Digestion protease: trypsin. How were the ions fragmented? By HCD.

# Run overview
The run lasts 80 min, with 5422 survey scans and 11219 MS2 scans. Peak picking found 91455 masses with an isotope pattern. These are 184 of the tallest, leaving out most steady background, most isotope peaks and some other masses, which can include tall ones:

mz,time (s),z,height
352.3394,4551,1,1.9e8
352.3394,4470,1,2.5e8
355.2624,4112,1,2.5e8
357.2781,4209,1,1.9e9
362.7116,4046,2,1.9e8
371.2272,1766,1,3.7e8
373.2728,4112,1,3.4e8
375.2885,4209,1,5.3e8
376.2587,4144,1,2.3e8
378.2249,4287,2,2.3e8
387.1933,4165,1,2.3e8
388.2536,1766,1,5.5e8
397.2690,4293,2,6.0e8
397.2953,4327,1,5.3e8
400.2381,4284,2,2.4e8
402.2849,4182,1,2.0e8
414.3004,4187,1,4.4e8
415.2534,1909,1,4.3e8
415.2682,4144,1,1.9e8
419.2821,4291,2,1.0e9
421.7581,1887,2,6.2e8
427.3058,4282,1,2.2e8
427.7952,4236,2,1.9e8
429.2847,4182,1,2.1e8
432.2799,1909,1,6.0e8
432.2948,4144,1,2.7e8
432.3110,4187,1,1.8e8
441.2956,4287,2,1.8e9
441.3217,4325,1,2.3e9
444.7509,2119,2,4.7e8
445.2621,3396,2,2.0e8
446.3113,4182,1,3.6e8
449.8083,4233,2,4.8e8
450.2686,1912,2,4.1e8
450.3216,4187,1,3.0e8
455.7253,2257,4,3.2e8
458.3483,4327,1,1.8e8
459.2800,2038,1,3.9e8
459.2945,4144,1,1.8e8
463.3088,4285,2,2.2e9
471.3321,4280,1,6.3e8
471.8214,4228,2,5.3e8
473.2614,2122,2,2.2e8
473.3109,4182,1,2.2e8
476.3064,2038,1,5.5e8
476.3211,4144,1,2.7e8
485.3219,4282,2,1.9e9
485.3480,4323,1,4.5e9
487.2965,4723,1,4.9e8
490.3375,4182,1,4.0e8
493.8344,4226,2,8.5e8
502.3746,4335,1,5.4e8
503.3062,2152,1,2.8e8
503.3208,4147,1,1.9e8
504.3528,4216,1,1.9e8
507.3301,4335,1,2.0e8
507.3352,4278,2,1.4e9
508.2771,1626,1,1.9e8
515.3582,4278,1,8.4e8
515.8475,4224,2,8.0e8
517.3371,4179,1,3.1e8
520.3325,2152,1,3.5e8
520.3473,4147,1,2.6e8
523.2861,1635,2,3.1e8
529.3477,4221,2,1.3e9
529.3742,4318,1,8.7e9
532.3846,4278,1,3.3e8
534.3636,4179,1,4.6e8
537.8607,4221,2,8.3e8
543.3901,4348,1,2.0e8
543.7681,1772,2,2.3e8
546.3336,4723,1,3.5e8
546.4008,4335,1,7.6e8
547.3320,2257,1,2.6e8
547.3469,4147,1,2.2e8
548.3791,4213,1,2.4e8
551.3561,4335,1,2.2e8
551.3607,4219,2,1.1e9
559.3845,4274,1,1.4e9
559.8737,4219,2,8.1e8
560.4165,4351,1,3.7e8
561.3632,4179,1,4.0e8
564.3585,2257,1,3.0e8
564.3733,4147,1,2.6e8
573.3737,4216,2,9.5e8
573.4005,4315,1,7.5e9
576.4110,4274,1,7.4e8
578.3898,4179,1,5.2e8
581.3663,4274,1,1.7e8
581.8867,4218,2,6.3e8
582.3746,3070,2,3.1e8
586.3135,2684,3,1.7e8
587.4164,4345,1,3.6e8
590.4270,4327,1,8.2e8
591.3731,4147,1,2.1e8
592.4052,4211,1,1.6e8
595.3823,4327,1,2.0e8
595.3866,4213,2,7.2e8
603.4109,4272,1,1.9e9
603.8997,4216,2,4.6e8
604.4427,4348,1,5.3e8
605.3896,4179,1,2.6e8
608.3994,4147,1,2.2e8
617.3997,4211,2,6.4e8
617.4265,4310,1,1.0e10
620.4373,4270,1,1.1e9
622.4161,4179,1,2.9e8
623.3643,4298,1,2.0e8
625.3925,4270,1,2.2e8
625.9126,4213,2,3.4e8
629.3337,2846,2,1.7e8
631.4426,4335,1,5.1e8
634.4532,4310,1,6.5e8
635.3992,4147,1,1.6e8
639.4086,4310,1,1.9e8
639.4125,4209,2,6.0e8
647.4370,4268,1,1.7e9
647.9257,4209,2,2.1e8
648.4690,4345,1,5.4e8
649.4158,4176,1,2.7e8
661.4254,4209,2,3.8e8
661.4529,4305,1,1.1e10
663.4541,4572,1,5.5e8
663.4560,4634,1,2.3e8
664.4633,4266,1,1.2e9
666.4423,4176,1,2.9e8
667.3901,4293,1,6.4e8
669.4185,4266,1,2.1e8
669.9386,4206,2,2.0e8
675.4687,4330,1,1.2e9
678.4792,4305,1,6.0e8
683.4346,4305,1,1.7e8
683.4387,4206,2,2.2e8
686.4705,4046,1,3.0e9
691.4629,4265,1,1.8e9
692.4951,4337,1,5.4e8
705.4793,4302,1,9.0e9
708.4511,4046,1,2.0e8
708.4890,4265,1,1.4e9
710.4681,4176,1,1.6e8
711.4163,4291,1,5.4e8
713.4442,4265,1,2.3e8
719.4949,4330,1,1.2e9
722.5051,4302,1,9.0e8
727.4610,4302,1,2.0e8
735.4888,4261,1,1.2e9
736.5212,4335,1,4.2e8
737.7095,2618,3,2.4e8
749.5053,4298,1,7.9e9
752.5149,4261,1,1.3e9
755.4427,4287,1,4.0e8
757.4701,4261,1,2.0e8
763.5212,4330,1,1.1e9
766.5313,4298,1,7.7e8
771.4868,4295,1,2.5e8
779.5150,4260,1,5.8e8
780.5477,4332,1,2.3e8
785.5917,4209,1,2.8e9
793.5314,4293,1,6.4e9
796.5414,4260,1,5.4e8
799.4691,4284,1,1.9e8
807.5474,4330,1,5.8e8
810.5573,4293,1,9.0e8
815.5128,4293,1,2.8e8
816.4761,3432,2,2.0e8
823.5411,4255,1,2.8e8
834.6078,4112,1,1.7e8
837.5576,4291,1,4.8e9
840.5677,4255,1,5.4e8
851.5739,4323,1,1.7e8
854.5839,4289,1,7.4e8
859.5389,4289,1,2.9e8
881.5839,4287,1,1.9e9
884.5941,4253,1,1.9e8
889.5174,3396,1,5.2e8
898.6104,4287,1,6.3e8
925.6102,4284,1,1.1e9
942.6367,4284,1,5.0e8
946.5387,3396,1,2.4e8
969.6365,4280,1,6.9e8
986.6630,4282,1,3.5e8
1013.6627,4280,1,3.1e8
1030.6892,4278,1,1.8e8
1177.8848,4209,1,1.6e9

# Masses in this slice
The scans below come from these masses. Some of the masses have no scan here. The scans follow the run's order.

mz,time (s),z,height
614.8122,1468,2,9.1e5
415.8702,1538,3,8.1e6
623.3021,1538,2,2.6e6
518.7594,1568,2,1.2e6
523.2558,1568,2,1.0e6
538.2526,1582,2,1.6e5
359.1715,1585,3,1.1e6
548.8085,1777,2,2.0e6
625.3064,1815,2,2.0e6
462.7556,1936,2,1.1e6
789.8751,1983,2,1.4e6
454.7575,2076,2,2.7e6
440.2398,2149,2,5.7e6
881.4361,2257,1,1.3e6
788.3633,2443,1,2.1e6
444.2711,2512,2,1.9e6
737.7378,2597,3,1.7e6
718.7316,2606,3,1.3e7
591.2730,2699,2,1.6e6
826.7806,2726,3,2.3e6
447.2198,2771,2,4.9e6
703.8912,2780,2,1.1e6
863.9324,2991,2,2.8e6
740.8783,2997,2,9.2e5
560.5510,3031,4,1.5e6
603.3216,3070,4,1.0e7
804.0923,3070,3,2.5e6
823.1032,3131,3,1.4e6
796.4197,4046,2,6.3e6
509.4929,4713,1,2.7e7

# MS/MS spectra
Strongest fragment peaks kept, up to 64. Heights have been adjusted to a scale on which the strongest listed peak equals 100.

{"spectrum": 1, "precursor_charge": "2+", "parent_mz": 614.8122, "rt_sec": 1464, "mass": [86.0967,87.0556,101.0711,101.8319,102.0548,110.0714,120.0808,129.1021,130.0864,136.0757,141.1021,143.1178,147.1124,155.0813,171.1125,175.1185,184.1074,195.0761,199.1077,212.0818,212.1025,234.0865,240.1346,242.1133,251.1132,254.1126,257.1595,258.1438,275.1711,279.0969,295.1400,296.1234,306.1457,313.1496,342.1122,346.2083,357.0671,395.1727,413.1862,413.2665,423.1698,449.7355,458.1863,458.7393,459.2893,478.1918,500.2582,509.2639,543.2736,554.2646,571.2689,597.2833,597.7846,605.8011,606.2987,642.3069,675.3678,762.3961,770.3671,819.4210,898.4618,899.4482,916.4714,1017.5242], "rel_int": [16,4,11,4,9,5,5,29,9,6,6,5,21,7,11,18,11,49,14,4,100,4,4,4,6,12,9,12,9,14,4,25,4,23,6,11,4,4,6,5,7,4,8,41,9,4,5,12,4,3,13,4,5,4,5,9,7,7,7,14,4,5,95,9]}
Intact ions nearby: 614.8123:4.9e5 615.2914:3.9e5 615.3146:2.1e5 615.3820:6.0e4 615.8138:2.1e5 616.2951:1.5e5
Suggested sequence: NPTPGSSELAQK
Posterior probability: 99%
Competing matches: nothing close
Fragment assignments:
147.1124 → y1+
275.1711 → y2+
346.2083 → y3+
459.2893 → y4+
675.3678 → y6+
762.3961 → y7+
819.4210 → y8+
916.4714 → y9+
458.7393 → y9++
1017.5242 → y10+
509.2639 → y10++
212.1025 → b2+
313.1496 → b3+
129.1021 → y1-H2O+
130.0864 → y1-NH3+
257.1595 → y2-H2O+
258.1438 → y2-NH3+
898.4618 → y9-H2O+
899.4482 → y9-NH3+
449.7355 → y9-H2O++
500.2582 → y10-H2O++
195.0761 → b2-NH3+
295.1400 → b3-H2O+
296.1234 → b3-NH3+
87.0556 → a1+
184.1074 → a2+
605.8011 → p-H2O++
606.2987 → p-NH3++
155.0813 → internal PG
171.1125 → internal PT-CO
199.1077 → internal PT
242.1133 → internal PGS
458.1863 → internal PGSSE
571.2689 → internal PGSSEL
86.0967 → imm(L/I)
101.0711 → imm(Q)
102.0548 → imm(E)

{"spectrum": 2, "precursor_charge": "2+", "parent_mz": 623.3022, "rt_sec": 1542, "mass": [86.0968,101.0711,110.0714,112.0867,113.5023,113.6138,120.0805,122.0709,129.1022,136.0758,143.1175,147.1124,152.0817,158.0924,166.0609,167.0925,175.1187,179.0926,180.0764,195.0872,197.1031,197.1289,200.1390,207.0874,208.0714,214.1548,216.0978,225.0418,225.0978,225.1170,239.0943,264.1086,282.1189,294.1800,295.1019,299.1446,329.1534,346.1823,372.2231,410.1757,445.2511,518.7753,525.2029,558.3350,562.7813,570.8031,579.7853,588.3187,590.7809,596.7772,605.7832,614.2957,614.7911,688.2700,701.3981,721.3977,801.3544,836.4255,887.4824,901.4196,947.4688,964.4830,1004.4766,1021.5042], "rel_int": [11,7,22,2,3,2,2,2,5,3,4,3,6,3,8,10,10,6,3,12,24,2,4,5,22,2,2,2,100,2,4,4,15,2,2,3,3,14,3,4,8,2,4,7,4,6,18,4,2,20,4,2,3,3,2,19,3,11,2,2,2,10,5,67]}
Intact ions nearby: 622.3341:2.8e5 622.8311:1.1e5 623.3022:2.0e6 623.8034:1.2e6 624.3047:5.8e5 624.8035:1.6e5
Suggested sequence: SHGQDYLVGNR
Posterior probability: 99%
Competing matches: nothing close
Fragment assignments:
175.1187 → y1+
346.1823 → y3+
445.2511 → y4+
558.3350 → y5+
721.3977 → y6+
836.4255 → y7+
964.4830 → y8+
1021.5042 → y9+
579.7853 → y10++
225.0978 → b2+
282.1189 → b3+
410.1757 → b4+
525.2029 → b5+
688.2700 → b6+
801.3544 → b7+
158.0924 → y1-NH3+
329.1534 → y3-NH3+
1004.4766 → y9-NH3+
207.0874 → b2-H2O+
264.1086 → b3-H2O+
197.1031 → a2+
614.2957 → p-H2O++
614.7911 → p-NH3++
167.0925 → internal HG-CO
195.0872 → internal HG
86.0968 → imm(L/I)
101.0711 → imm(Q)
110.0714 → imm(H)
112.0867 → imm(R-NH3)
136.0758 → imm(Y)

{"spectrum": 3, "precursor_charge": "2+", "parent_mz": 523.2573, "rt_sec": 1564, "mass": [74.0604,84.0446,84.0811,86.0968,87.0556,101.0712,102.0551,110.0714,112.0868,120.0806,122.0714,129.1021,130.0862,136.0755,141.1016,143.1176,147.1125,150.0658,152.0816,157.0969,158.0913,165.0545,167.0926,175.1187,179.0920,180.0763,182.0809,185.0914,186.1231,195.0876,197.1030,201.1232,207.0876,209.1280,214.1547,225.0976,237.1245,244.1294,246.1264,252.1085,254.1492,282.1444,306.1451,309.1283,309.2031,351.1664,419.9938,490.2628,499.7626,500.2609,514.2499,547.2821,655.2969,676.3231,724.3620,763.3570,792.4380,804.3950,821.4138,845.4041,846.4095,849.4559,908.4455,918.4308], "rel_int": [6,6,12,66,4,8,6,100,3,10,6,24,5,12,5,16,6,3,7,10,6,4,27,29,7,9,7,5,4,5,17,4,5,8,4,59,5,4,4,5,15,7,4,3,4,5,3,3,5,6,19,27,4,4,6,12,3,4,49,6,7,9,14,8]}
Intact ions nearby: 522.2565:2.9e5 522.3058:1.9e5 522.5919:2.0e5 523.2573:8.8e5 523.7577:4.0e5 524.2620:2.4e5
Suggested sequence: HSPSFSVER
Posterior probability: 99%
Competing matches: nothing close
Fragment assignments:
175.1187 → y1+
490.2628 → y4+
724.3620 → y6+
821.4138 → y7+
908.4455 → y8+
225.0976 → b2+
158.0913 → y1-NH3+
804.3950 → y7-NH3+
207.0876 → b2-H2O+
197.1030 → a2+
514.2499 → p-H2O++
157.0969 → internal SP-CO
185.0914 → internal SP
84.0446 → imm(E-H2O)
102.0551 → imm(E)
110.0714 → imm(H)
112.0868 → imm(R-NH3)
120.0806 → imm(F)

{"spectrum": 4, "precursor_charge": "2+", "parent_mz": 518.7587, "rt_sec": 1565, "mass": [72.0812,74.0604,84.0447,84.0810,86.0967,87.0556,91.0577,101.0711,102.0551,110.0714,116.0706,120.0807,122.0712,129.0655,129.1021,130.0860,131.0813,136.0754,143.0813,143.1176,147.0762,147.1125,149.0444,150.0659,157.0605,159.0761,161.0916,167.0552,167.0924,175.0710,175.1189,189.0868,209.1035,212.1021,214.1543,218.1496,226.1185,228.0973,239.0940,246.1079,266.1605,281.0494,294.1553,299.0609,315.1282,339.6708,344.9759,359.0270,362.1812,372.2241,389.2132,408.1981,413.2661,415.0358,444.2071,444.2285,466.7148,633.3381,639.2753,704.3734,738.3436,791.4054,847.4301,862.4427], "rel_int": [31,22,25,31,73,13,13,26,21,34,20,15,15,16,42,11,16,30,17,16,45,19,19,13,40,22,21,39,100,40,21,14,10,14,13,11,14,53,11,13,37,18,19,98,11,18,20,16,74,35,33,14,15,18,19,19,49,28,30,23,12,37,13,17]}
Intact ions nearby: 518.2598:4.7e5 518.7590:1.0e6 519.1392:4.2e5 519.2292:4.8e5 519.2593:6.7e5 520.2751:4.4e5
Suggested sequence: SSASAIMGNAK
Posterior probability: 99%
Competing matches: nothing close
Fragment assignments:
147.1125 → y1+
218.1496 → y2+
389.2132 → y4+
633.3381 → y6+
704.3734 → y7+
791.4054 → y8+
862.4427 → y9+
175.0710 → b2+
246.1079 → b3+
129.1021 → y1-H2O+
130.0860 → y1-NH3+
157.0605 → b2-H2O+
228.0973 → b3-H2O+
315.1282 → b4-H2O+
147.0762 → a2+
84.0810 → imm(K-NH3)
86.0967 → imm(L/I)
87.0556 → imm(N)

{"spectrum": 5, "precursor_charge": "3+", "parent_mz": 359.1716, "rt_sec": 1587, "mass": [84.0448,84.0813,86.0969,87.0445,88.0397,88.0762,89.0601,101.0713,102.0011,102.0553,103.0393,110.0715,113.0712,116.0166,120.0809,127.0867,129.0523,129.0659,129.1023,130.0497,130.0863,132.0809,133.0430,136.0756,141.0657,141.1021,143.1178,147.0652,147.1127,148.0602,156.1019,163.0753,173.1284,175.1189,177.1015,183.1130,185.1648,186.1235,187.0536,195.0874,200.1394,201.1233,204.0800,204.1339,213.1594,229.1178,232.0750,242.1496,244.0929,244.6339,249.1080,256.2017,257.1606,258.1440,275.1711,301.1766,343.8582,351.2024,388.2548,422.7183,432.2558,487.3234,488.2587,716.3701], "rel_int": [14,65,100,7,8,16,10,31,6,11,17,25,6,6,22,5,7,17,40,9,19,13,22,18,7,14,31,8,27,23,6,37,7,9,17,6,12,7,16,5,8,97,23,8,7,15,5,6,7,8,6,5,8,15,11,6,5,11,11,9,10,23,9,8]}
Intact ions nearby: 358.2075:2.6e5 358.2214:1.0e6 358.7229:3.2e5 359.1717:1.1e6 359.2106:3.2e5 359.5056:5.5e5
Suggested sequence: C(+57.02)AGADIHGFK
Posterior probability: 90%
Competing matches: nothing close
Fragment assignments:
147.1127 → y1+
351.2024 → y3+
488.2587 → y4+
244.6339 → y4++
301.1766 → y5++
716.3701 → y6+
422.7183 → y8++
232.0750 → b2+
129.1023 → y1-H2O+
130.0863 → y1-NH3+
133.0430 → a1+
204.0800 → a2+
244.0929 → internal GAD
84.0813 → imm(K-NH3)
86.0969 → imm(L/I)
88.0397 → imm(D)
110.0715 → imm(H)
120.0809 → imm(F)

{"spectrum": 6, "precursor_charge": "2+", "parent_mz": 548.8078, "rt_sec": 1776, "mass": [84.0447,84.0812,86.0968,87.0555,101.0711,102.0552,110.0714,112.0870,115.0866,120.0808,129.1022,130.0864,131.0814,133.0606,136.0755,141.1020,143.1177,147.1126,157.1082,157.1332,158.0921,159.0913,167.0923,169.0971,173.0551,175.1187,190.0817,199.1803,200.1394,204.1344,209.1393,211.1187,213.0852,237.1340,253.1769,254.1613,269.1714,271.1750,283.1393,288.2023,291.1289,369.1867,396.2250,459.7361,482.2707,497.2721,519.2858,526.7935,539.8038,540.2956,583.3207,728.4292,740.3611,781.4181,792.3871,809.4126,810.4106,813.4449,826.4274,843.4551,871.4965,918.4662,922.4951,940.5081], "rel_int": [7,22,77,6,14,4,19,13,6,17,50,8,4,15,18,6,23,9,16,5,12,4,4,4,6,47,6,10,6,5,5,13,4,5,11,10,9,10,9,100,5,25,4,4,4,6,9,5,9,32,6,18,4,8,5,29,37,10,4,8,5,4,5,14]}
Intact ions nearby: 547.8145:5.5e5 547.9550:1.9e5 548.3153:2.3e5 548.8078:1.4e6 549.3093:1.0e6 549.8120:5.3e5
Suggested sequence: RPDITPELR
Posterior probability: 99%
Competing matches: nothing close
Fragment assignments:
175.1187 → y1+
288.2023 → y2+
728.4292 → y6+
843.4551 → y7+
940.5081 → y8+
254.1613 → b2+
369.1867 → b3+
482.2707 → b4+
583.3207 → b5+
809.4126 → b7+
922.4951 → b8+
157.1082 → y1-H2O+
158.0921 → y1-NH3+
271.1750 → y2-NH3+
497.2721 → y4-NH3+
826.4274 → y7-NH3+
237.1340 → b2-NH3+
792.3871 → b7-NH3+
781.4181 → a7+
539.8038 → p-H2O++
540.2956 → p-NH3++
213.0852 → internal PD
84.0447 → imm(E-H2O)
86.0968 → imm(L/I)
102.0552 → imm(E)
112.0870 → imm(R-NH3)

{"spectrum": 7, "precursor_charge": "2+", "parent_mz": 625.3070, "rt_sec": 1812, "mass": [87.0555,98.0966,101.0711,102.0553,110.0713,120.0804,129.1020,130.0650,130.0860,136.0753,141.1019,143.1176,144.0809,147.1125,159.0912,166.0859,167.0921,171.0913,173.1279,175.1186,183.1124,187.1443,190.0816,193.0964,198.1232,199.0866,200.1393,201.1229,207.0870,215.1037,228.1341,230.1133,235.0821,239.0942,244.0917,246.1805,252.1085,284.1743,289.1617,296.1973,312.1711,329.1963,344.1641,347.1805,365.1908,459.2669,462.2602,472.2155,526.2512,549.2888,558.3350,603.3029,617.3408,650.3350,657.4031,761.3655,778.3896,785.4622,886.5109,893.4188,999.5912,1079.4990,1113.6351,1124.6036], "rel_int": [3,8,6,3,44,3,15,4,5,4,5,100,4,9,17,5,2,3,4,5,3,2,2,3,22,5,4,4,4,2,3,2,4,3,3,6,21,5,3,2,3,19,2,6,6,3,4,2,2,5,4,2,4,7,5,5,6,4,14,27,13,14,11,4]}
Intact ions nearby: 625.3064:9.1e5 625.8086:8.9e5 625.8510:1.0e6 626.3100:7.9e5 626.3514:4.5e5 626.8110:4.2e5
Suggested sequence: (+57.02)-LWDQTSSEVK
Posterior probability: 90%
Competing matches: nothing close
Fragment assignments:
147.1125 → y1+
246.1805 → y2+
549.2888 → y5+
650.3350 → y6+
778.3896 → y7+
893.4188 → y8+
1079.4990 → y9+
472.2155 → b3+
129.1020 → y1-H2O+
130.0860 → y1-NH3+
761.3655 → y7-NH3+
143.1176 → a1+
329.1963 → a2+
230.1133 → internal QT
244.0917 → internal DQ
101.0711 → imm(Q)
102.0553 → imm(E)
159.0912 → imm(W)

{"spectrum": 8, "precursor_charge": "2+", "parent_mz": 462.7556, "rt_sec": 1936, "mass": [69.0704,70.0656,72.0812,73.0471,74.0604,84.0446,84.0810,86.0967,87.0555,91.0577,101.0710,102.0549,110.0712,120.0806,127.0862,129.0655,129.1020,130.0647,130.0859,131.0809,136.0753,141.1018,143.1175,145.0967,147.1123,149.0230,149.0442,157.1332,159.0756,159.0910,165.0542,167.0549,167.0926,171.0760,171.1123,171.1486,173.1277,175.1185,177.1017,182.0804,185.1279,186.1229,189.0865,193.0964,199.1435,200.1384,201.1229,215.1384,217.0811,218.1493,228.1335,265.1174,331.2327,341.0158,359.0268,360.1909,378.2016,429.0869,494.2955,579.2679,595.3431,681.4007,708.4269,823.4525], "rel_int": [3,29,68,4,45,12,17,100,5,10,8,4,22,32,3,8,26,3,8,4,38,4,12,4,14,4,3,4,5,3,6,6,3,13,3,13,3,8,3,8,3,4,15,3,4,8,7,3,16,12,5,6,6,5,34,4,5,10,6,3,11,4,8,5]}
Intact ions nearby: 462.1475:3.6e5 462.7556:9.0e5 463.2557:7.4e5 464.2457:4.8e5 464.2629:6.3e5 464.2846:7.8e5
Suggested sequence: TDITYLAK
Posterior probability: 99%
Competing matches: nothing close
Fragment assignments:
147.1123 → y1+
218.1493 → y2+
331.2327 → y3+
494.2955 → y4+
595.3431 → y5+
708.4269 → y6+
823.4525 → y7+
217.0811 → b2+
129.1020 → y1-H2O+
130.0859 → y1-NH3+
200.1384 → y2-H2O+
201.1229 → y2-NH3+
74.0604 → a1+
189.0865 → a2+
360.1909 → internal ITY-H2O
378.2016 → internal ITY
84.0810 → imm(K-NH3)
86.0967 → imm(L/I)
136.0753 → imm(Y)

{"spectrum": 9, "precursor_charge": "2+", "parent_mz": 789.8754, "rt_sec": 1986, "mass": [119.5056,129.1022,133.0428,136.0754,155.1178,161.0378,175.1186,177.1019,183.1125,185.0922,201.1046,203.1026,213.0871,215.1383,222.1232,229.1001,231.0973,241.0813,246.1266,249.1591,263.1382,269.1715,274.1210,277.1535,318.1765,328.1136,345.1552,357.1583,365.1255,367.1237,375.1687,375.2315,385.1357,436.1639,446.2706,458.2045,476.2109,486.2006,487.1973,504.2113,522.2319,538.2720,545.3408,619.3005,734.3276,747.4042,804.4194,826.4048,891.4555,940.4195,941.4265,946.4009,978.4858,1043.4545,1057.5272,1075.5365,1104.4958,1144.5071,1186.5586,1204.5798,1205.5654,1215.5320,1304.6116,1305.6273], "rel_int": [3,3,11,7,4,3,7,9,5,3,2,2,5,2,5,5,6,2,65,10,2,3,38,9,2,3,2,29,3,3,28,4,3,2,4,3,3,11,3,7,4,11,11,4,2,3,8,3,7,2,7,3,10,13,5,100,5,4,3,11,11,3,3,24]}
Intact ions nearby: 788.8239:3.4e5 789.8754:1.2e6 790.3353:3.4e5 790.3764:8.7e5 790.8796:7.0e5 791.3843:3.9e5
Suggested sequence: C(+57.02)LTEPSSGSDVASIR
Posterior probability: 99%
Competing matches: nothing close
Fragment assignments:
175.1186 → y1+
375.2315 → y3+
446.2706 → y4+
545.3408 → y5+
747.4042 → y7+
804.4194 → y8+
891.4555 → y9+
978.4858 → y10+
1075.5365 → y11+
538.2720 → y11++
1204.5798 → y12+
1305.6273 → y13+
274.1210 → b2+
375.1687 → b3+
504.2113 → b4+
1057.5272 → y11-H2O+
1186.5586 → y12-H2O+
357.1583 → b3-H2O+
486.2006 → b4-H2O+
133.0428 → a1+
246.1266 → a2+
185.0922 → internal PS
203.1026 → internal TE-CO
213.0871 → internal TE-H2O
215.1383 → internal LT
231.0973 → internal TE

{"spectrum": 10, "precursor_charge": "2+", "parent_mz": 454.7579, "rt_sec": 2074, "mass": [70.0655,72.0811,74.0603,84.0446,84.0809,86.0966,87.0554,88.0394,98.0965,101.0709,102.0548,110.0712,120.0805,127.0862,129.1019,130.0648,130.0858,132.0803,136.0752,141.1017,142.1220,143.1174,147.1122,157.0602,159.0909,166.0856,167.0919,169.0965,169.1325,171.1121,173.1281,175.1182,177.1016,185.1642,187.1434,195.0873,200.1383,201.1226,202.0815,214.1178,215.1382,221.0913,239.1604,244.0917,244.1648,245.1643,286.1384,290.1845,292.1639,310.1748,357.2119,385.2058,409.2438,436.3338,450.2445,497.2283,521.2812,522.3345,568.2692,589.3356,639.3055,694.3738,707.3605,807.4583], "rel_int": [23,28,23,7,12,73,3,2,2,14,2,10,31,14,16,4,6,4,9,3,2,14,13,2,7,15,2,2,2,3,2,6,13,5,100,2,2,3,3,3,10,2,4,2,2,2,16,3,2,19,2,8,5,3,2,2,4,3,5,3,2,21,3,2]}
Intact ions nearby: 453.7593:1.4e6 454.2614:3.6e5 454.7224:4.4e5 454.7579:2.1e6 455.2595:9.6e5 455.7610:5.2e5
Suggested sequence: TLGDIVYK
Posterior probability: 99%
Competing matches: nothing close
Fragment assignments:
147.1122 → y1+
310.1748 → y2+
409.2438 → y3+
694.3738 → y6+
807.4583 → y7+
215.1382 → b2+
129.1019 → y1-H2O+
130.0858 → y1-NH3+
292.1639 → y2-H2O+
74.0603 → a1+
187.1434 → a2+
244.1648 → a3+
143.1174 → internal LG-CO
171.1121 → internal LG
286.1384 → internal LGD
385.2058 → internal GDIV
72.0811 → imm(V)
84.0809 → imm(K-NH3)
86.0966 → imm(L/I)
88.0394 → imm(D)
136.0752 → imm(Y)

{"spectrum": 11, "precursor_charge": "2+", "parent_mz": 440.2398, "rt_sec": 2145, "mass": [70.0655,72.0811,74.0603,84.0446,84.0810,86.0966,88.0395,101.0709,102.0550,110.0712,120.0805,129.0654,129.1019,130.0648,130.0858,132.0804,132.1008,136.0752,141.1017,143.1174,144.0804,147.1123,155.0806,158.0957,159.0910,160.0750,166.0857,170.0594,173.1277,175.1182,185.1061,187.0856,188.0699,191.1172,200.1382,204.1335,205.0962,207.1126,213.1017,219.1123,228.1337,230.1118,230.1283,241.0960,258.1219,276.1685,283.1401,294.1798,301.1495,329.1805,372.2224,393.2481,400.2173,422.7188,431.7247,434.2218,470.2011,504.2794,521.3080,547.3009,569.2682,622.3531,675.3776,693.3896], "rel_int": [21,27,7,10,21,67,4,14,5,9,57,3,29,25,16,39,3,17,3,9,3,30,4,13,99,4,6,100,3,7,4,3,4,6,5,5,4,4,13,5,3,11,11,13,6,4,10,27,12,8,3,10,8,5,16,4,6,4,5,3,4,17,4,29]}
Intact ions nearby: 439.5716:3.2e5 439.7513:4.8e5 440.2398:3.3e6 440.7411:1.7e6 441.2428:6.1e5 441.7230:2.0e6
Suggested sequence: WATQVFK
Posterior probability: 99%
Competing matches: nothing close
Fragment assignments:
147.1123 → y1+
294.1798 → y2+
393.2481 → y3+
521.3080 → y4+
622.3531 → y5+
693.3896 → y6+
258.1219 → b2+
129.1019 → y1-H2O+
130.0858 → y1-NH3+
276.1685 → y2-H2O+
504.2794 → y4-NH3+
675.3776 → y6-H2O+
470.2011 → b4-NH3+
569.2682 → b5-NH3+
230.1283 → a2+
431.7247 → p-NH3++
283.1401 → internal ATQ-H2O
301.1495 → internal ATQ
329.1805 → internal TQV
400.2173 → internal ATQV
72.0811 → imm(V)
74.0603 → imm(T)
84.0446 → imm(Q-NH3)
84.0810 → imm(K-NH3)
101.0709 → imm(Q)
120.0805 → imm(F)
159.0910 → imm(W)

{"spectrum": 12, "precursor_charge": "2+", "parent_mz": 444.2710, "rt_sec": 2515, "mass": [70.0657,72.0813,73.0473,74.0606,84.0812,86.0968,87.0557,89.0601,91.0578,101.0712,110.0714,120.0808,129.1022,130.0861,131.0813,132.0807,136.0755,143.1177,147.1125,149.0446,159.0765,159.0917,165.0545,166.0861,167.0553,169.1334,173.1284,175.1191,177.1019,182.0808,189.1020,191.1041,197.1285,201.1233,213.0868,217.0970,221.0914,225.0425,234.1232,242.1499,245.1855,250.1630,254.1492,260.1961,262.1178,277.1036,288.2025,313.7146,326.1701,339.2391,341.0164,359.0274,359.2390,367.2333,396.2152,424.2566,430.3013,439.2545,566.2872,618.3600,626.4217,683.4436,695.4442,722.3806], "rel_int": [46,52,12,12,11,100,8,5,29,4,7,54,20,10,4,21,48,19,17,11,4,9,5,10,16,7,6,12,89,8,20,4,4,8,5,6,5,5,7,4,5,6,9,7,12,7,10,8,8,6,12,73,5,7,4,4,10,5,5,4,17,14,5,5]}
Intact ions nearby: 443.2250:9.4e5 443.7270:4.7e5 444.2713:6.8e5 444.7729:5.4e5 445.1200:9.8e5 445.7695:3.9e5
Suggested sequence: (+57.02)-FGPVGILK
Posterior probability: 65%
Competing matches: nothing close
Fragment assignments:
147.1125 → y1+
260.1961 → y2+
430.3013 → y4+
626.4217 → y6+
313.7146 → y6++
683.4436 → y7+
262.1178 → b2+
129.1022 → y1-H2O+
130.0861 → y1-NH3+
177.1019 → a1+
234.1232 → a2+
169.1334 → internal PV-CO
197.1285 → internal PV
254.1492 → internal GPV
367.2333 → internal PVGI
70.0657 → imm(P)
72.0813 → imm(V)
84.0812 → imm(K-NH3)
86.0968 → imm(L/I)
120.0808 → imm(F)

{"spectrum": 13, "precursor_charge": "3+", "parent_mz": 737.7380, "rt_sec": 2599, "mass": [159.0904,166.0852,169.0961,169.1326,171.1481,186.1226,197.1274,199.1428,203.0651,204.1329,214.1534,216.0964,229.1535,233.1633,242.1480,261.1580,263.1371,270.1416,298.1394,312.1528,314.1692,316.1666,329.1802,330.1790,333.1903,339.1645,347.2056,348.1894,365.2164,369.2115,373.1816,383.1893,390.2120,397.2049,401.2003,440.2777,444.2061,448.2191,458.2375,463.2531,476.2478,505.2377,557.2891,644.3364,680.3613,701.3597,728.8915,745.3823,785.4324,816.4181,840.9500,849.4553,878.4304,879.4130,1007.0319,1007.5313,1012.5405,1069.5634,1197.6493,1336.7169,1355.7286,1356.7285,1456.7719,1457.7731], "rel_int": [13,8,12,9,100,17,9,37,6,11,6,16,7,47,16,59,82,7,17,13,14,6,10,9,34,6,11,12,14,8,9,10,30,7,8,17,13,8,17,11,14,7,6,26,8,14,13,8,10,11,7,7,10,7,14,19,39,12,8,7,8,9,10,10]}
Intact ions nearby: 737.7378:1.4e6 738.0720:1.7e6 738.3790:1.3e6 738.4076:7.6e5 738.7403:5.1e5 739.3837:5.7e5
Suggested sequence: VVDSLQLTGTK(+57.02)PVATPVDWK
Posterior probability: 75%
Competing matches: nothing close
Fragment assignments:
333.1903 → y2+
448.2191 → y3+
644.3364 → y5+
745.3823 → y6+
816.4181 → y7+
1012.5405 → y9+
1197.6493 → y10+
1355.7286 → y12+
1456.7719 → y13+
728.8915 → y13++
785.4324 → y14++
849.4553 → y15++
1007.0319 → y18++
199.1428 → b2+
314.1692 → b3+
401.2003 → b4+
316.1666 → y2-NH3+
216.0964 → y3-NH3++
840.9500 → y15-NH3++
383.1893 → b4-H2O+
171.1481 → a2+
270.1416 → internal ATP
312.1528 → internal PVD
329.1802 → internal SLQ
369.2115 → internal PVAT
444.2061 → internal DSLQ
159.0904 → imm(W)
1007.5313 → y18++ iso1
1356.7285 → y12+ iso1
1457.7731 → y13+ iso1

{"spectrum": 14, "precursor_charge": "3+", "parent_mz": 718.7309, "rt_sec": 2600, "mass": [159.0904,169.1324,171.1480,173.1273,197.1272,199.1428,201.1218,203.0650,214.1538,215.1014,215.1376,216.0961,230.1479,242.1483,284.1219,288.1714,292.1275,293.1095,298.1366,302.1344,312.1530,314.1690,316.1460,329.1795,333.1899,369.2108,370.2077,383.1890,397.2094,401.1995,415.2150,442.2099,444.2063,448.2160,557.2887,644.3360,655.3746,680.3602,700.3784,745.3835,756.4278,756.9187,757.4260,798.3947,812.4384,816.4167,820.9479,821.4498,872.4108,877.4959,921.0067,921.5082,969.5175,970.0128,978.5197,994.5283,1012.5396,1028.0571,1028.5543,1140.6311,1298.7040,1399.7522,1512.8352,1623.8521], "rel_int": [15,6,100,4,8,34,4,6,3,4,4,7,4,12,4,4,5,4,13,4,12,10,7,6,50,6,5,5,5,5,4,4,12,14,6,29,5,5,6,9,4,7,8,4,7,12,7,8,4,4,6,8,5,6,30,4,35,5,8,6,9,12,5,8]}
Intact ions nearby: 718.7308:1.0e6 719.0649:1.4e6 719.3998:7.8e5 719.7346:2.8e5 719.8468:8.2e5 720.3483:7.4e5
Suggested sequence: VVDSLQLTGTKPVATPVDWK
Posterior probability: 99%
Competing matches: nothing close
Fragment assignments:
333.1899 → y2+
448.2160 → y3+
644.3360 → y5+
745.3835 → y6+
816.4167 → y7+
1012.5396 → y9+
1140.6311 → y10+
1298.7040 → y12+
1399.7522 → y13+
700.3784 → y13++
1512.8352 → y14+
756.9187 → y14++
820.9479 → y15++
877.4959 → y16++
921.0067 → y17++
978.5197 → y18++
1028.0571 → y19++
199.1428 → b2+
314.1690 → b3+
401.1995 → b4+
216.0961 → y3-NH3++
994.5283 → y9-H2O+
1623.8521 → y15-NH3+
812.4384 → y15-NH3++
969.5175 → y18-H2O++
970.0128 → y18-NH3++
383.1890 → b4-H2O+
171.1480 → a2+
169.1324 → internal PV-CO
173.1273 → internal SL-CO
197.1272 → internal PV
201.1218 → internal SL
203.0650 → internal DS
214.1538 → internal LQ-CO
215.1014 → internal VD
215.1376 → internal LT
230.1479 → internal TK
242.1483 → internal LQ
284.1219 → internal VDS-H2O
298.1366 → internal DSL-H2O
302.1344 → internal VDS
312.1530 → internal PVD
316.1460 → internal DSL
329.1795 → internal SLQ
369.2108 → internal PVAT
415.2150 → internal VDSL
444.2063 → internal DSLQ
159.0904 → imm(W)
757.4260 → y14++ iso1
821.4498 → y15++ iso1
921.5082 → y17++ iso1
1028.5543 → y19++ iso1

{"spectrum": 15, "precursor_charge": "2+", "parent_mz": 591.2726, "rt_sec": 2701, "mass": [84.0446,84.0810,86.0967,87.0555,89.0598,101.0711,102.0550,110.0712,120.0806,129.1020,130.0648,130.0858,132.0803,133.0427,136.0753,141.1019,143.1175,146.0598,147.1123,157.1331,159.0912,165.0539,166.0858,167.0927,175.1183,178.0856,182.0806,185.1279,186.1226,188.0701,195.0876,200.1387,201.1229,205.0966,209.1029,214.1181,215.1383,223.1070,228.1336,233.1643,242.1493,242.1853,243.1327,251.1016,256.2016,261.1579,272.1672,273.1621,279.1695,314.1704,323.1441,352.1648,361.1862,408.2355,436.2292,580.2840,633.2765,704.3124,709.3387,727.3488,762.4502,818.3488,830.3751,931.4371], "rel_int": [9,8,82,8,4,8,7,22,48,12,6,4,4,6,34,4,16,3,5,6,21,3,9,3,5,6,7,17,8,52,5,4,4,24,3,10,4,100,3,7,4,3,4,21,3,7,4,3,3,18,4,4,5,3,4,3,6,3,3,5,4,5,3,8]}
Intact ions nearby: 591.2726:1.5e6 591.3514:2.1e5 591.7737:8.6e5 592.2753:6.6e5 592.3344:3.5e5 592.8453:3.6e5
Suggested sequence: SYLNAHGSFW
Posterior probability: 85%
Competing matches: nothing close
Fragment assignments:
205.0966 → y1+
352.1648 → y2+
633.2765 → y5+
704.3124 → y6+
818.3488 → y7+
931.4371 → y8+
251.1016 → b2+
830.3751 → b8+
223.1070 → a2+
167.0927 → internal HG-CO
195.0876 → internal HG
200.1387 → internal LN-CO
209.1029 → internal AH
228.1336 → internal LN
323.1441 → internal NAH
436.2292 → internal LNAH
86.0967 → imm(L/I)
87.0555 → imm(N)
110.0712 → imm(H)
120.0806 → imm(F)
136.0753 → imm(Y)
159.0912 → imm(W)

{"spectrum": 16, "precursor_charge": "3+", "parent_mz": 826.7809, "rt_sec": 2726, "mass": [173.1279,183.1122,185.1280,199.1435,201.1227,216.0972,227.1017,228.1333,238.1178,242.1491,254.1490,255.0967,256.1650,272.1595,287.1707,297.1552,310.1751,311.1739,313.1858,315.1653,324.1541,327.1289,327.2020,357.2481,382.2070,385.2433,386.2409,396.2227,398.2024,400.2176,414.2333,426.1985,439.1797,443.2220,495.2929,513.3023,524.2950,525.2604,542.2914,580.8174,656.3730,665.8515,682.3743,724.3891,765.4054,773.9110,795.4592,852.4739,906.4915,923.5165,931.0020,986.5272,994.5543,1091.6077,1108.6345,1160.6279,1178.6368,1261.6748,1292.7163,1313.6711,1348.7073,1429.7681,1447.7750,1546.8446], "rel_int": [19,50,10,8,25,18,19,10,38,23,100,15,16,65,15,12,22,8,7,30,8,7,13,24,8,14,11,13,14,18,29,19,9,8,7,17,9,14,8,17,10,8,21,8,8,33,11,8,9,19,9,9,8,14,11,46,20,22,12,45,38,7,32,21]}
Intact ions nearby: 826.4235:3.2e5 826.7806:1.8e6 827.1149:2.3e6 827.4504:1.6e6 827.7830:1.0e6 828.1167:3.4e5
Suggested sequence: no reliable match

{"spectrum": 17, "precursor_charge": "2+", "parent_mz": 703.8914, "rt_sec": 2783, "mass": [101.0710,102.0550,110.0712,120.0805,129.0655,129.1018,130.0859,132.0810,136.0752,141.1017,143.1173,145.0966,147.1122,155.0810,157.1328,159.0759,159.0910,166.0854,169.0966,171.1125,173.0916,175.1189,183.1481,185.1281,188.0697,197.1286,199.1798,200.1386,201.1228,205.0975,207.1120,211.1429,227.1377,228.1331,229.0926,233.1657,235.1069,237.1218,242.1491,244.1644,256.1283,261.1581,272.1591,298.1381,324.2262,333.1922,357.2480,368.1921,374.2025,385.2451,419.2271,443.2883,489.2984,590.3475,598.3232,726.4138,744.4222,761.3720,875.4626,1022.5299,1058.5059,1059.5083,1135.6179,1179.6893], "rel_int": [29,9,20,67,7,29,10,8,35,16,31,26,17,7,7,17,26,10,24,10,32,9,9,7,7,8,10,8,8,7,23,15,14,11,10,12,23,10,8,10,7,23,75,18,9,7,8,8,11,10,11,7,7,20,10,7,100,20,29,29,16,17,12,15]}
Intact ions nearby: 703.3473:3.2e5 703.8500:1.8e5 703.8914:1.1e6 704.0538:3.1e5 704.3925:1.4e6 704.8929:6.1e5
Suggested sequence: TGIIFMPGTTQLK
Posterior probability: 99%
Competing matches: nothing close
Fragment assignments:
147.1122 → y1+
489.2984 → y4+
590.3475 → y5+
744.4222 → y7+
875.4626 → y8+
1022.5299 → y9+
1135.6179 → y10+
159.0759 → b2+
272.1591 → b3+
385.2451 → b4+
129.1018 → y1-H2O+
130.0859 → y1-NH3+
726.4138 → y7-H2O+
244.1644 → a3+
357.2480 → a4+
256.1283 → internal PGT
101.0710 → imm(Q)
120.0805 → imm(F)

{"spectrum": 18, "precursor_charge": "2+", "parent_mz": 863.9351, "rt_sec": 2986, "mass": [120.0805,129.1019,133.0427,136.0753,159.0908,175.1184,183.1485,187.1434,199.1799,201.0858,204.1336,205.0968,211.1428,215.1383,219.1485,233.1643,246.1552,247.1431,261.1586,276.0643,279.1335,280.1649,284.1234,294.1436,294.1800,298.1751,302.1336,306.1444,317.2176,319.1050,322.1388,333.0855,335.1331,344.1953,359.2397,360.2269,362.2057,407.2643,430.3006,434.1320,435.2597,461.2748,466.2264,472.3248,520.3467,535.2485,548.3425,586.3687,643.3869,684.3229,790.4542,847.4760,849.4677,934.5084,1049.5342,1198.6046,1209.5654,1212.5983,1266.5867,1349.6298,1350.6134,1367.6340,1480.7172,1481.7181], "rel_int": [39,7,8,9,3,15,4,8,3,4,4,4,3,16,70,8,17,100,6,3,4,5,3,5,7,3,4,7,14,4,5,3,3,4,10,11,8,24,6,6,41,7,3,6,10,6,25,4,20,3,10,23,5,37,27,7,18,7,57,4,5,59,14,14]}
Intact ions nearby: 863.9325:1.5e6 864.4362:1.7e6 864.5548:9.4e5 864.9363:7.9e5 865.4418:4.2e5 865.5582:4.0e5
Suggested sequence: VFITGC(+57.02)DSGFGNLLAR
Posterior probability: 99%
Competing matches: nothing close
Fragment assignments:
175.1184 → y1+
246.1552 → y2+
359.2397 → y3+
472.3248 → y4+
586.3687 → y5+
643.3869 → y6+
790.4542 → y7+
847.4760 → y8+
934.5084 → y9+
1049.5342 → y10+
1209.5654 → y11+
1266.5867 → y12+
1367.6340 → y13+
684.3229 → y13++
1480.7172 → y14+
247.1431 → b2+
360.2269 → b3+
461.2748 → b4+
1481.7181 → b14+
1349.6298 → y13-H2O+
1350.6134 → b13-H2O+
219.1485 → a2+
187.1434 → internal IT-CO
205.0968 → internal GF
215.1383 → internal IT
233.1643 → internal FI-CO
261.1586 → internal FI
276.0643 → internal C(+57.02)D
319.1050 → internal TGC(+57.02)
333.0855 → internal GC(+57.02)D
344.1953 → internal FIT-H2O
362.2057 → internal FIT
434.1320 → internal TGC(+57.02)D
120.0805 → imm(F)
133.0427 → imm(C(cam))

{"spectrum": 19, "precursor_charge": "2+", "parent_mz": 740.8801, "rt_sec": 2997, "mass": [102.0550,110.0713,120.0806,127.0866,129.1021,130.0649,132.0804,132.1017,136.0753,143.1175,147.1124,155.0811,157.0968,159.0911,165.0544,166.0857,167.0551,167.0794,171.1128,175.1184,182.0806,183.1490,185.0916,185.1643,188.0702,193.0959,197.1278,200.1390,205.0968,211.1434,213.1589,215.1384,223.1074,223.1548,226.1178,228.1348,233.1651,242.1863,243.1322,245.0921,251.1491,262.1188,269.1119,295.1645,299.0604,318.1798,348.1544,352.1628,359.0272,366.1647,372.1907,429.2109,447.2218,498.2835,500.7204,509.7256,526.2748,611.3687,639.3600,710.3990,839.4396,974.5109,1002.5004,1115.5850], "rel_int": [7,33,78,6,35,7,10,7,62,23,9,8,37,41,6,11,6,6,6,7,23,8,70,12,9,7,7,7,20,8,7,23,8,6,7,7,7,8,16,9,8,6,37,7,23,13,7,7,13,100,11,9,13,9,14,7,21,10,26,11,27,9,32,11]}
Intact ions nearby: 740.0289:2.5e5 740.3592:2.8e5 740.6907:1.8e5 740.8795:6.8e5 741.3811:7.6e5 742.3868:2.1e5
Suggested sequence: LFQHIAEYLPSY
Posterior probability: 99%
Competing matches: nothing close
Fragment assignments:
182.0806 → y1+
269.1119 → y2+
366.1647 → y3+
526.2748 → b4+
639.3600 → b5+
710.3990 → b6+
839.4396 → b7+
1002.5004 → b8+
1115.5850 → b9+
348.1544 → y3-H2O+
372.1907 → b3-NH3+
233.1651 → a2+
498.2835 → a4+
611.3687 → a5+
974.5109 → a8+
157.0968 → internal PS-CO
167.0794 → internal PS-H2O
183.1490 → internal LP-CO
185.0916 → internal PS
211.1434 → internal LP
223.1548 → internal HI-CO
251.1491 → internal HI
102.0550 → imm(E)
110.0713 → imm(H)
120.0806 → imm(F)
136.0753 → imm(Y)

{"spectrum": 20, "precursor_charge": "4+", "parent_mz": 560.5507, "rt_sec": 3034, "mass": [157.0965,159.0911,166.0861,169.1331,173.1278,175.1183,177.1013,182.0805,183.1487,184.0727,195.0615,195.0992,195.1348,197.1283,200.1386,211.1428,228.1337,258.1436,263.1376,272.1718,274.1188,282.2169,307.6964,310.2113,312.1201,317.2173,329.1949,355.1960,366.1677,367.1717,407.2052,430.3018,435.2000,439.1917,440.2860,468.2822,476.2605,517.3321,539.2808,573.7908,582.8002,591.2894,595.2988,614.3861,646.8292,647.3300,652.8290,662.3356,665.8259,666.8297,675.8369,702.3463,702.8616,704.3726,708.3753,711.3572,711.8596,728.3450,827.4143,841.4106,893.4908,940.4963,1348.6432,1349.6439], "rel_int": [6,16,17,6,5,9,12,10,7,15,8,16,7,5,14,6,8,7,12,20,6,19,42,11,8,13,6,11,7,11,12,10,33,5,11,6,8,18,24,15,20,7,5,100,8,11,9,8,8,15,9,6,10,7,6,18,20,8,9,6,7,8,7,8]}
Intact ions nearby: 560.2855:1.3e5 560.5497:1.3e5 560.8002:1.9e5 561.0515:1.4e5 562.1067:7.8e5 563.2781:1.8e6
Suggested sequence: (+57.02)-MLISSEDVLHSWAVPSLGLK
Posterior probability: 30%
Competing matches: nothing close
Fragment assignments:
317.2173 → y3+
430.3018 → y4+
517.3321 → y5+
614.3861 → y6+
307.6964 → y6++
728.3450 → b12++
258.1436 → internal SLG
355.1960 → internal AVPS
468.2822 → internal PSLGL
159.0911 → imm(W)

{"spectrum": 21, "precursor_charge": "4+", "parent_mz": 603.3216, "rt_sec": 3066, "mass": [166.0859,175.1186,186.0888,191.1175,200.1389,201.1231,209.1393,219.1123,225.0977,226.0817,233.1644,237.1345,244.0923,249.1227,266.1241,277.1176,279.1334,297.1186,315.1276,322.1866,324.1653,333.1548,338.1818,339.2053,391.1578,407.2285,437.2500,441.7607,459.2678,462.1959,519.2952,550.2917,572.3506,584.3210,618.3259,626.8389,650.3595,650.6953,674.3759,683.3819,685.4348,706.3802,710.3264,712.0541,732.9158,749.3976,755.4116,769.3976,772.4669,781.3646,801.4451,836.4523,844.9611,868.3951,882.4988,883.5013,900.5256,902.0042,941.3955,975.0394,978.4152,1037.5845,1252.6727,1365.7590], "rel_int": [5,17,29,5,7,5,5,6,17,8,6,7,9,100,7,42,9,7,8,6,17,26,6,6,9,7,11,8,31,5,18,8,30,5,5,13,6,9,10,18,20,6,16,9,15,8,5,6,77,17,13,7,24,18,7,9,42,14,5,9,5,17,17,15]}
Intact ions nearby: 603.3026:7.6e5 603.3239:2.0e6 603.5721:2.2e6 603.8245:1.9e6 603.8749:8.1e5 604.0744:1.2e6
Suggested sequence: FENAFLSHVISQHQSLLGNIR
Posterior probability: 99%
Competing matches: nothing close
Fragment assignments:
175.1186 → y1+
459.2678 → y4+
572.3506 → y5+
685.4348 → y6+
772.4669 → y7+
900.5256 → y8+
1037.5845 → y9+
519.2952 → y9++
1252.6727 → y11+
626.8389 → y11++
1365.7590 → y12+
683.3819 → y12++
732.9158 → y13++
801.4451 → y14++
844.9611 → y15++
975.0394 → y17++
650.3595 → y17+++
712.0541 → y19+++
277.1176 → b2+
391.1578 → b3+
462.1959 → b4+
883.5013 → y8-NH3+
441.7607 → y8-H2O++
618.3259 → y11-NH3++
674.3759 → y12-H2O++
836.4523 → y15-NH3++
249.1227 → a2+
186.0888 → internal NA
191.1175 → internal AF-CO
201.1231 → internal LS
209.1393 → internal HV-CO
219.1123 → internal AF
225.0977 → internal SH
226.0817 → internal EN-H2O
237.1345 → internal HV
244.0923 → internal EN
266.1241 → internal QH
297.1186 → internal ENA-H2O
315.1276 → internal ENA
324.1653 → internal SHV
333.1548 → internal NAF
338.1818 → internal LSH
437.2500 → internal LSHV
650.6953 → y17+++ iso1

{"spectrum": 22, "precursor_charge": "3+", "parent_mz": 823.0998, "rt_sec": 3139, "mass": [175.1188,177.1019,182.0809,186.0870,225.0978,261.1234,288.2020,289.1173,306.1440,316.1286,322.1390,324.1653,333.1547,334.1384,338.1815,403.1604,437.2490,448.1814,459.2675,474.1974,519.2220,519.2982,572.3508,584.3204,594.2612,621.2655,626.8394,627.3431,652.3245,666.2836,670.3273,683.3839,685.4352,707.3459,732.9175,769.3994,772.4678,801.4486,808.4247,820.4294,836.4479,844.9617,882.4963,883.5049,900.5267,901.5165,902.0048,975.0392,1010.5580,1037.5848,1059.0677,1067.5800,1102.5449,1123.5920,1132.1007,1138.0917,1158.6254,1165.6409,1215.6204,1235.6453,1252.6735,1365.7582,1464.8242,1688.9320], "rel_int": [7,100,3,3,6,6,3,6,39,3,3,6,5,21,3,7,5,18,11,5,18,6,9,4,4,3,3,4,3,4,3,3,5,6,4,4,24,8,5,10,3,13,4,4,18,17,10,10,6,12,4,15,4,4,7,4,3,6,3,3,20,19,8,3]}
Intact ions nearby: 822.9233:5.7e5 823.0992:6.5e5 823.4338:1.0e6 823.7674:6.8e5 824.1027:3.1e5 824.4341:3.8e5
Relative to scan 21, the neutral mass is about 57.02 Da heavier. The peaks in common include that scan's y11+, y11++, y12+, y12++, y13++, y14++, y15++ and y17++. Shifted by that mass: scan 21's b2+ to 334.1384, b3+ to 448.1814, b4+ to 519.2220.
Suggested sequence: (+57.02)-FENAFLSHVISQHQSLLGNIR
Posterior probability: 85%
Competing matches: nothing close
Fragment assignments:
175.1188 → y1+
288.2020 → y2+
459.2675 → y4+
572.3508 → y5+
685.4352 → y6+
772.4678 → y7+
900.5267 → y8+
1037.5848 → y9+
519.2982 → y9++
1165.6409 → y10+
1252.6735 → y11+
626.8394 → y11++
1365.7582 → y12+
683.3839 → y12++
1464.8242 → y13+
732.9175 → y13++
801.4486 → y14++
1688.9320 → y15+
844.9617 → y15++
975.0392 → y17++
1010.5580 → y18++
1067.5800 → y19++
1132.1007 → y20++
334.1384 → b2+
448.1814 → b3+
519.2220 → b4+
666.2836 → b5+
1215.6204 → b10+
883.5049 → y8-NH3+
1235.6453 → y11-NH3+
836.4479 → y15-NH3++
1059.0677 → y19-NH3++
1123.5920 → y20-NH3++
316.1286 → b2-H2O+
707.3459 → b12-NH3++
1138.0917 → b20-H2O++
177.1019 → a1+
306.1440 → a2+
186.0870 → internal NA
225.0978 → internal SH
324.1653 → internal SHV
333.1547 → internal NAF
338.1815 → internal LSH
437.2490 → internal LSHV
627.3431 → y11++ iso1

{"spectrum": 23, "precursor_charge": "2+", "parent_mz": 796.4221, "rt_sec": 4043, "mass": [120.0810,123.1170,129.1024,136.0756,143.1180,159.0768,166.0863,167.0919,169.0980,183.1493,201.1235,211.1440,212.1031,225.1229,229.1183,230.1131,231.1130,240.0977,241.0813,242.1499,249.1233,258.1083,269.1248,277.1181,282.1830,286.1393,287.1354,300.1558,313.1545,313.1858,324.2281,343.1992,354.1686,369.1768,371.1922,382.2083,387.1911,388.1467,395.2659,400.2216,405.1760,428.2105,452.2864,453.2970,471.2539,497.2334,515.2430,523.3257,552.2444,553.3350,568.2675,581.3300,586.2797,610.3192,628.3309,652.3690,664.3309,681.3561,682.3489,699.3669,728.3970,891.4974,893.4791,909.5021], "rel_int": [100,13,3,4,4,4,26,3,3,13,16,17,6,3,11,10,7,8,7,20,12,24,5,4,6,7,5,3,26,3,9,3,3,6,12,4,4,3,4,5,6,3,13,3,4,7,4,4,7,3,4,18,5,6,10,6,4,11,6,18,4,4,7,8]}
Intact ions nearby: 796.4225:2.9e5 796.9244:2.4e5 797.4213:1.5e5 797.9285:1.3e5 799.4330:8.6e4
Suggested sequence: DLGTQLAPIIQEFF
Posterior probability: 99%
Competing matches: nothing close
Fragment assignments:
166.0863 → y1+
313.1545 → y2+
893.4791 → y7+
229.1183 → b2+
286.1393 → b3+
387.1911 → b4+
515.2430 → b5+
628.3309 → b6+
699.3669 → b7+
909.5021 → b9+
552.2444 → y4-H2O+
369.1768 → b4-H2O+
497.2334 → b5-H2O+
610.3192 → b6-H2O+
681.3561 → b7-H2O+
891.4974 → b9-H2O+
201.1235 → a2+
159.0768 → internal GT
169.0980 → internal AP
183.1493 → internal PI-CO
211.1440 → internal PI
212.1031 → internal TQ-H2O
230.1131 → internal TQ
240.0977 → internal QE-H2O
242.1499 → internal QL
249.1233 → internal EF-CO
258.1083 → internal QE
269.1248 → internal GTQ-H2O
277.1181 → internal EF
282.1830 → internal LAP
287.1354 → internal GTQ
313.1858 → internal QLA
324.2281 → internal PII
343.1992 → internal TQL
371.1922 → internal IQE
395.2659 → internal LAPI
400.2216 → internal LGTQ
405.1760 → internal QEF
452.2864 → internal PIIQ
581.3300 → internal PIIQE
728.3970 → internal PIIQEF
120.0810 → imm(F)
167.0919 → y1+ iso1

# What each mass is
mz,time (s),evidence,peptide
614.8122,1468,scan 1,NPTPGSSELAQK
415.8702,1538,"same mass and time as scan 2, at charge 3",SHGQDYLVGNR
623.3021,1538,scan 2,SHGQDYLVGNR
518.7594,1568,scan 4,SSASAIMGNAK
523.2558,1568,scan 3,HSPSFSVER
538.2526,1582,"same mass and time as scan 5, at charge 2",C(+57.02)AGADIHGFK
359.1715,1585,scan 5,C(+57.02)AGADIHGFK
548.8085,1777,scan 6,RPDITPELR
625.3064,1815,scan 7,(+57.02)-LWDQTSSEVK
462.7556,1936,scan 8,TDITYLAK
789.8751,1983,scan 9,C(+57.02)LTEPSSGSDVASIR
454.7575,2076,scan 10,TLGDIVYK
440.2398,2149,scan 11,WATQVFK
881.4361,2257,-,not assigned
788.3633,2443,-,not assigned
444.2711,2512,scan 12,(+57.02)-FGPVGILK (uncertain)
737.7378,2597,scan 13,VVDSLQLTGTK(+57.02)PVATPVDWK (uncertain)
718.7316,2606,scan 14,VVDSLQLTGTKPVATPVDWK
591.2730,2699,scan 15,SYLNAHGSFW
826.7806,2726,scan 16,not assigned
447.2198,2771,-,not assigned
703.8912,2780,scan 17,TGIIFMPGTTQLK
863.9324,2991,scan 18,VFITGC(+57.02)DSGFGNLLAR
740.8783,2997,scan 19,LFQHIAEYLPSY
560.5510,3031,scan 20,(+57.02)-MLISSEDVLHSWAVPSLGLK (only a guess)
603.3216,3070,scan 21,FENAFLSHVISQHQSLLGNIR
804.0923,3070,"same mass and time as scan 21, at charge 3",FENAFLSHVISQHQSLLGNIR
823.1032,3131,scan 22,(+57.02)-FENAFLSHVISQHQSLLGNIR
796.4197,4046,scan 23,DLGTQLAPIIQEFF
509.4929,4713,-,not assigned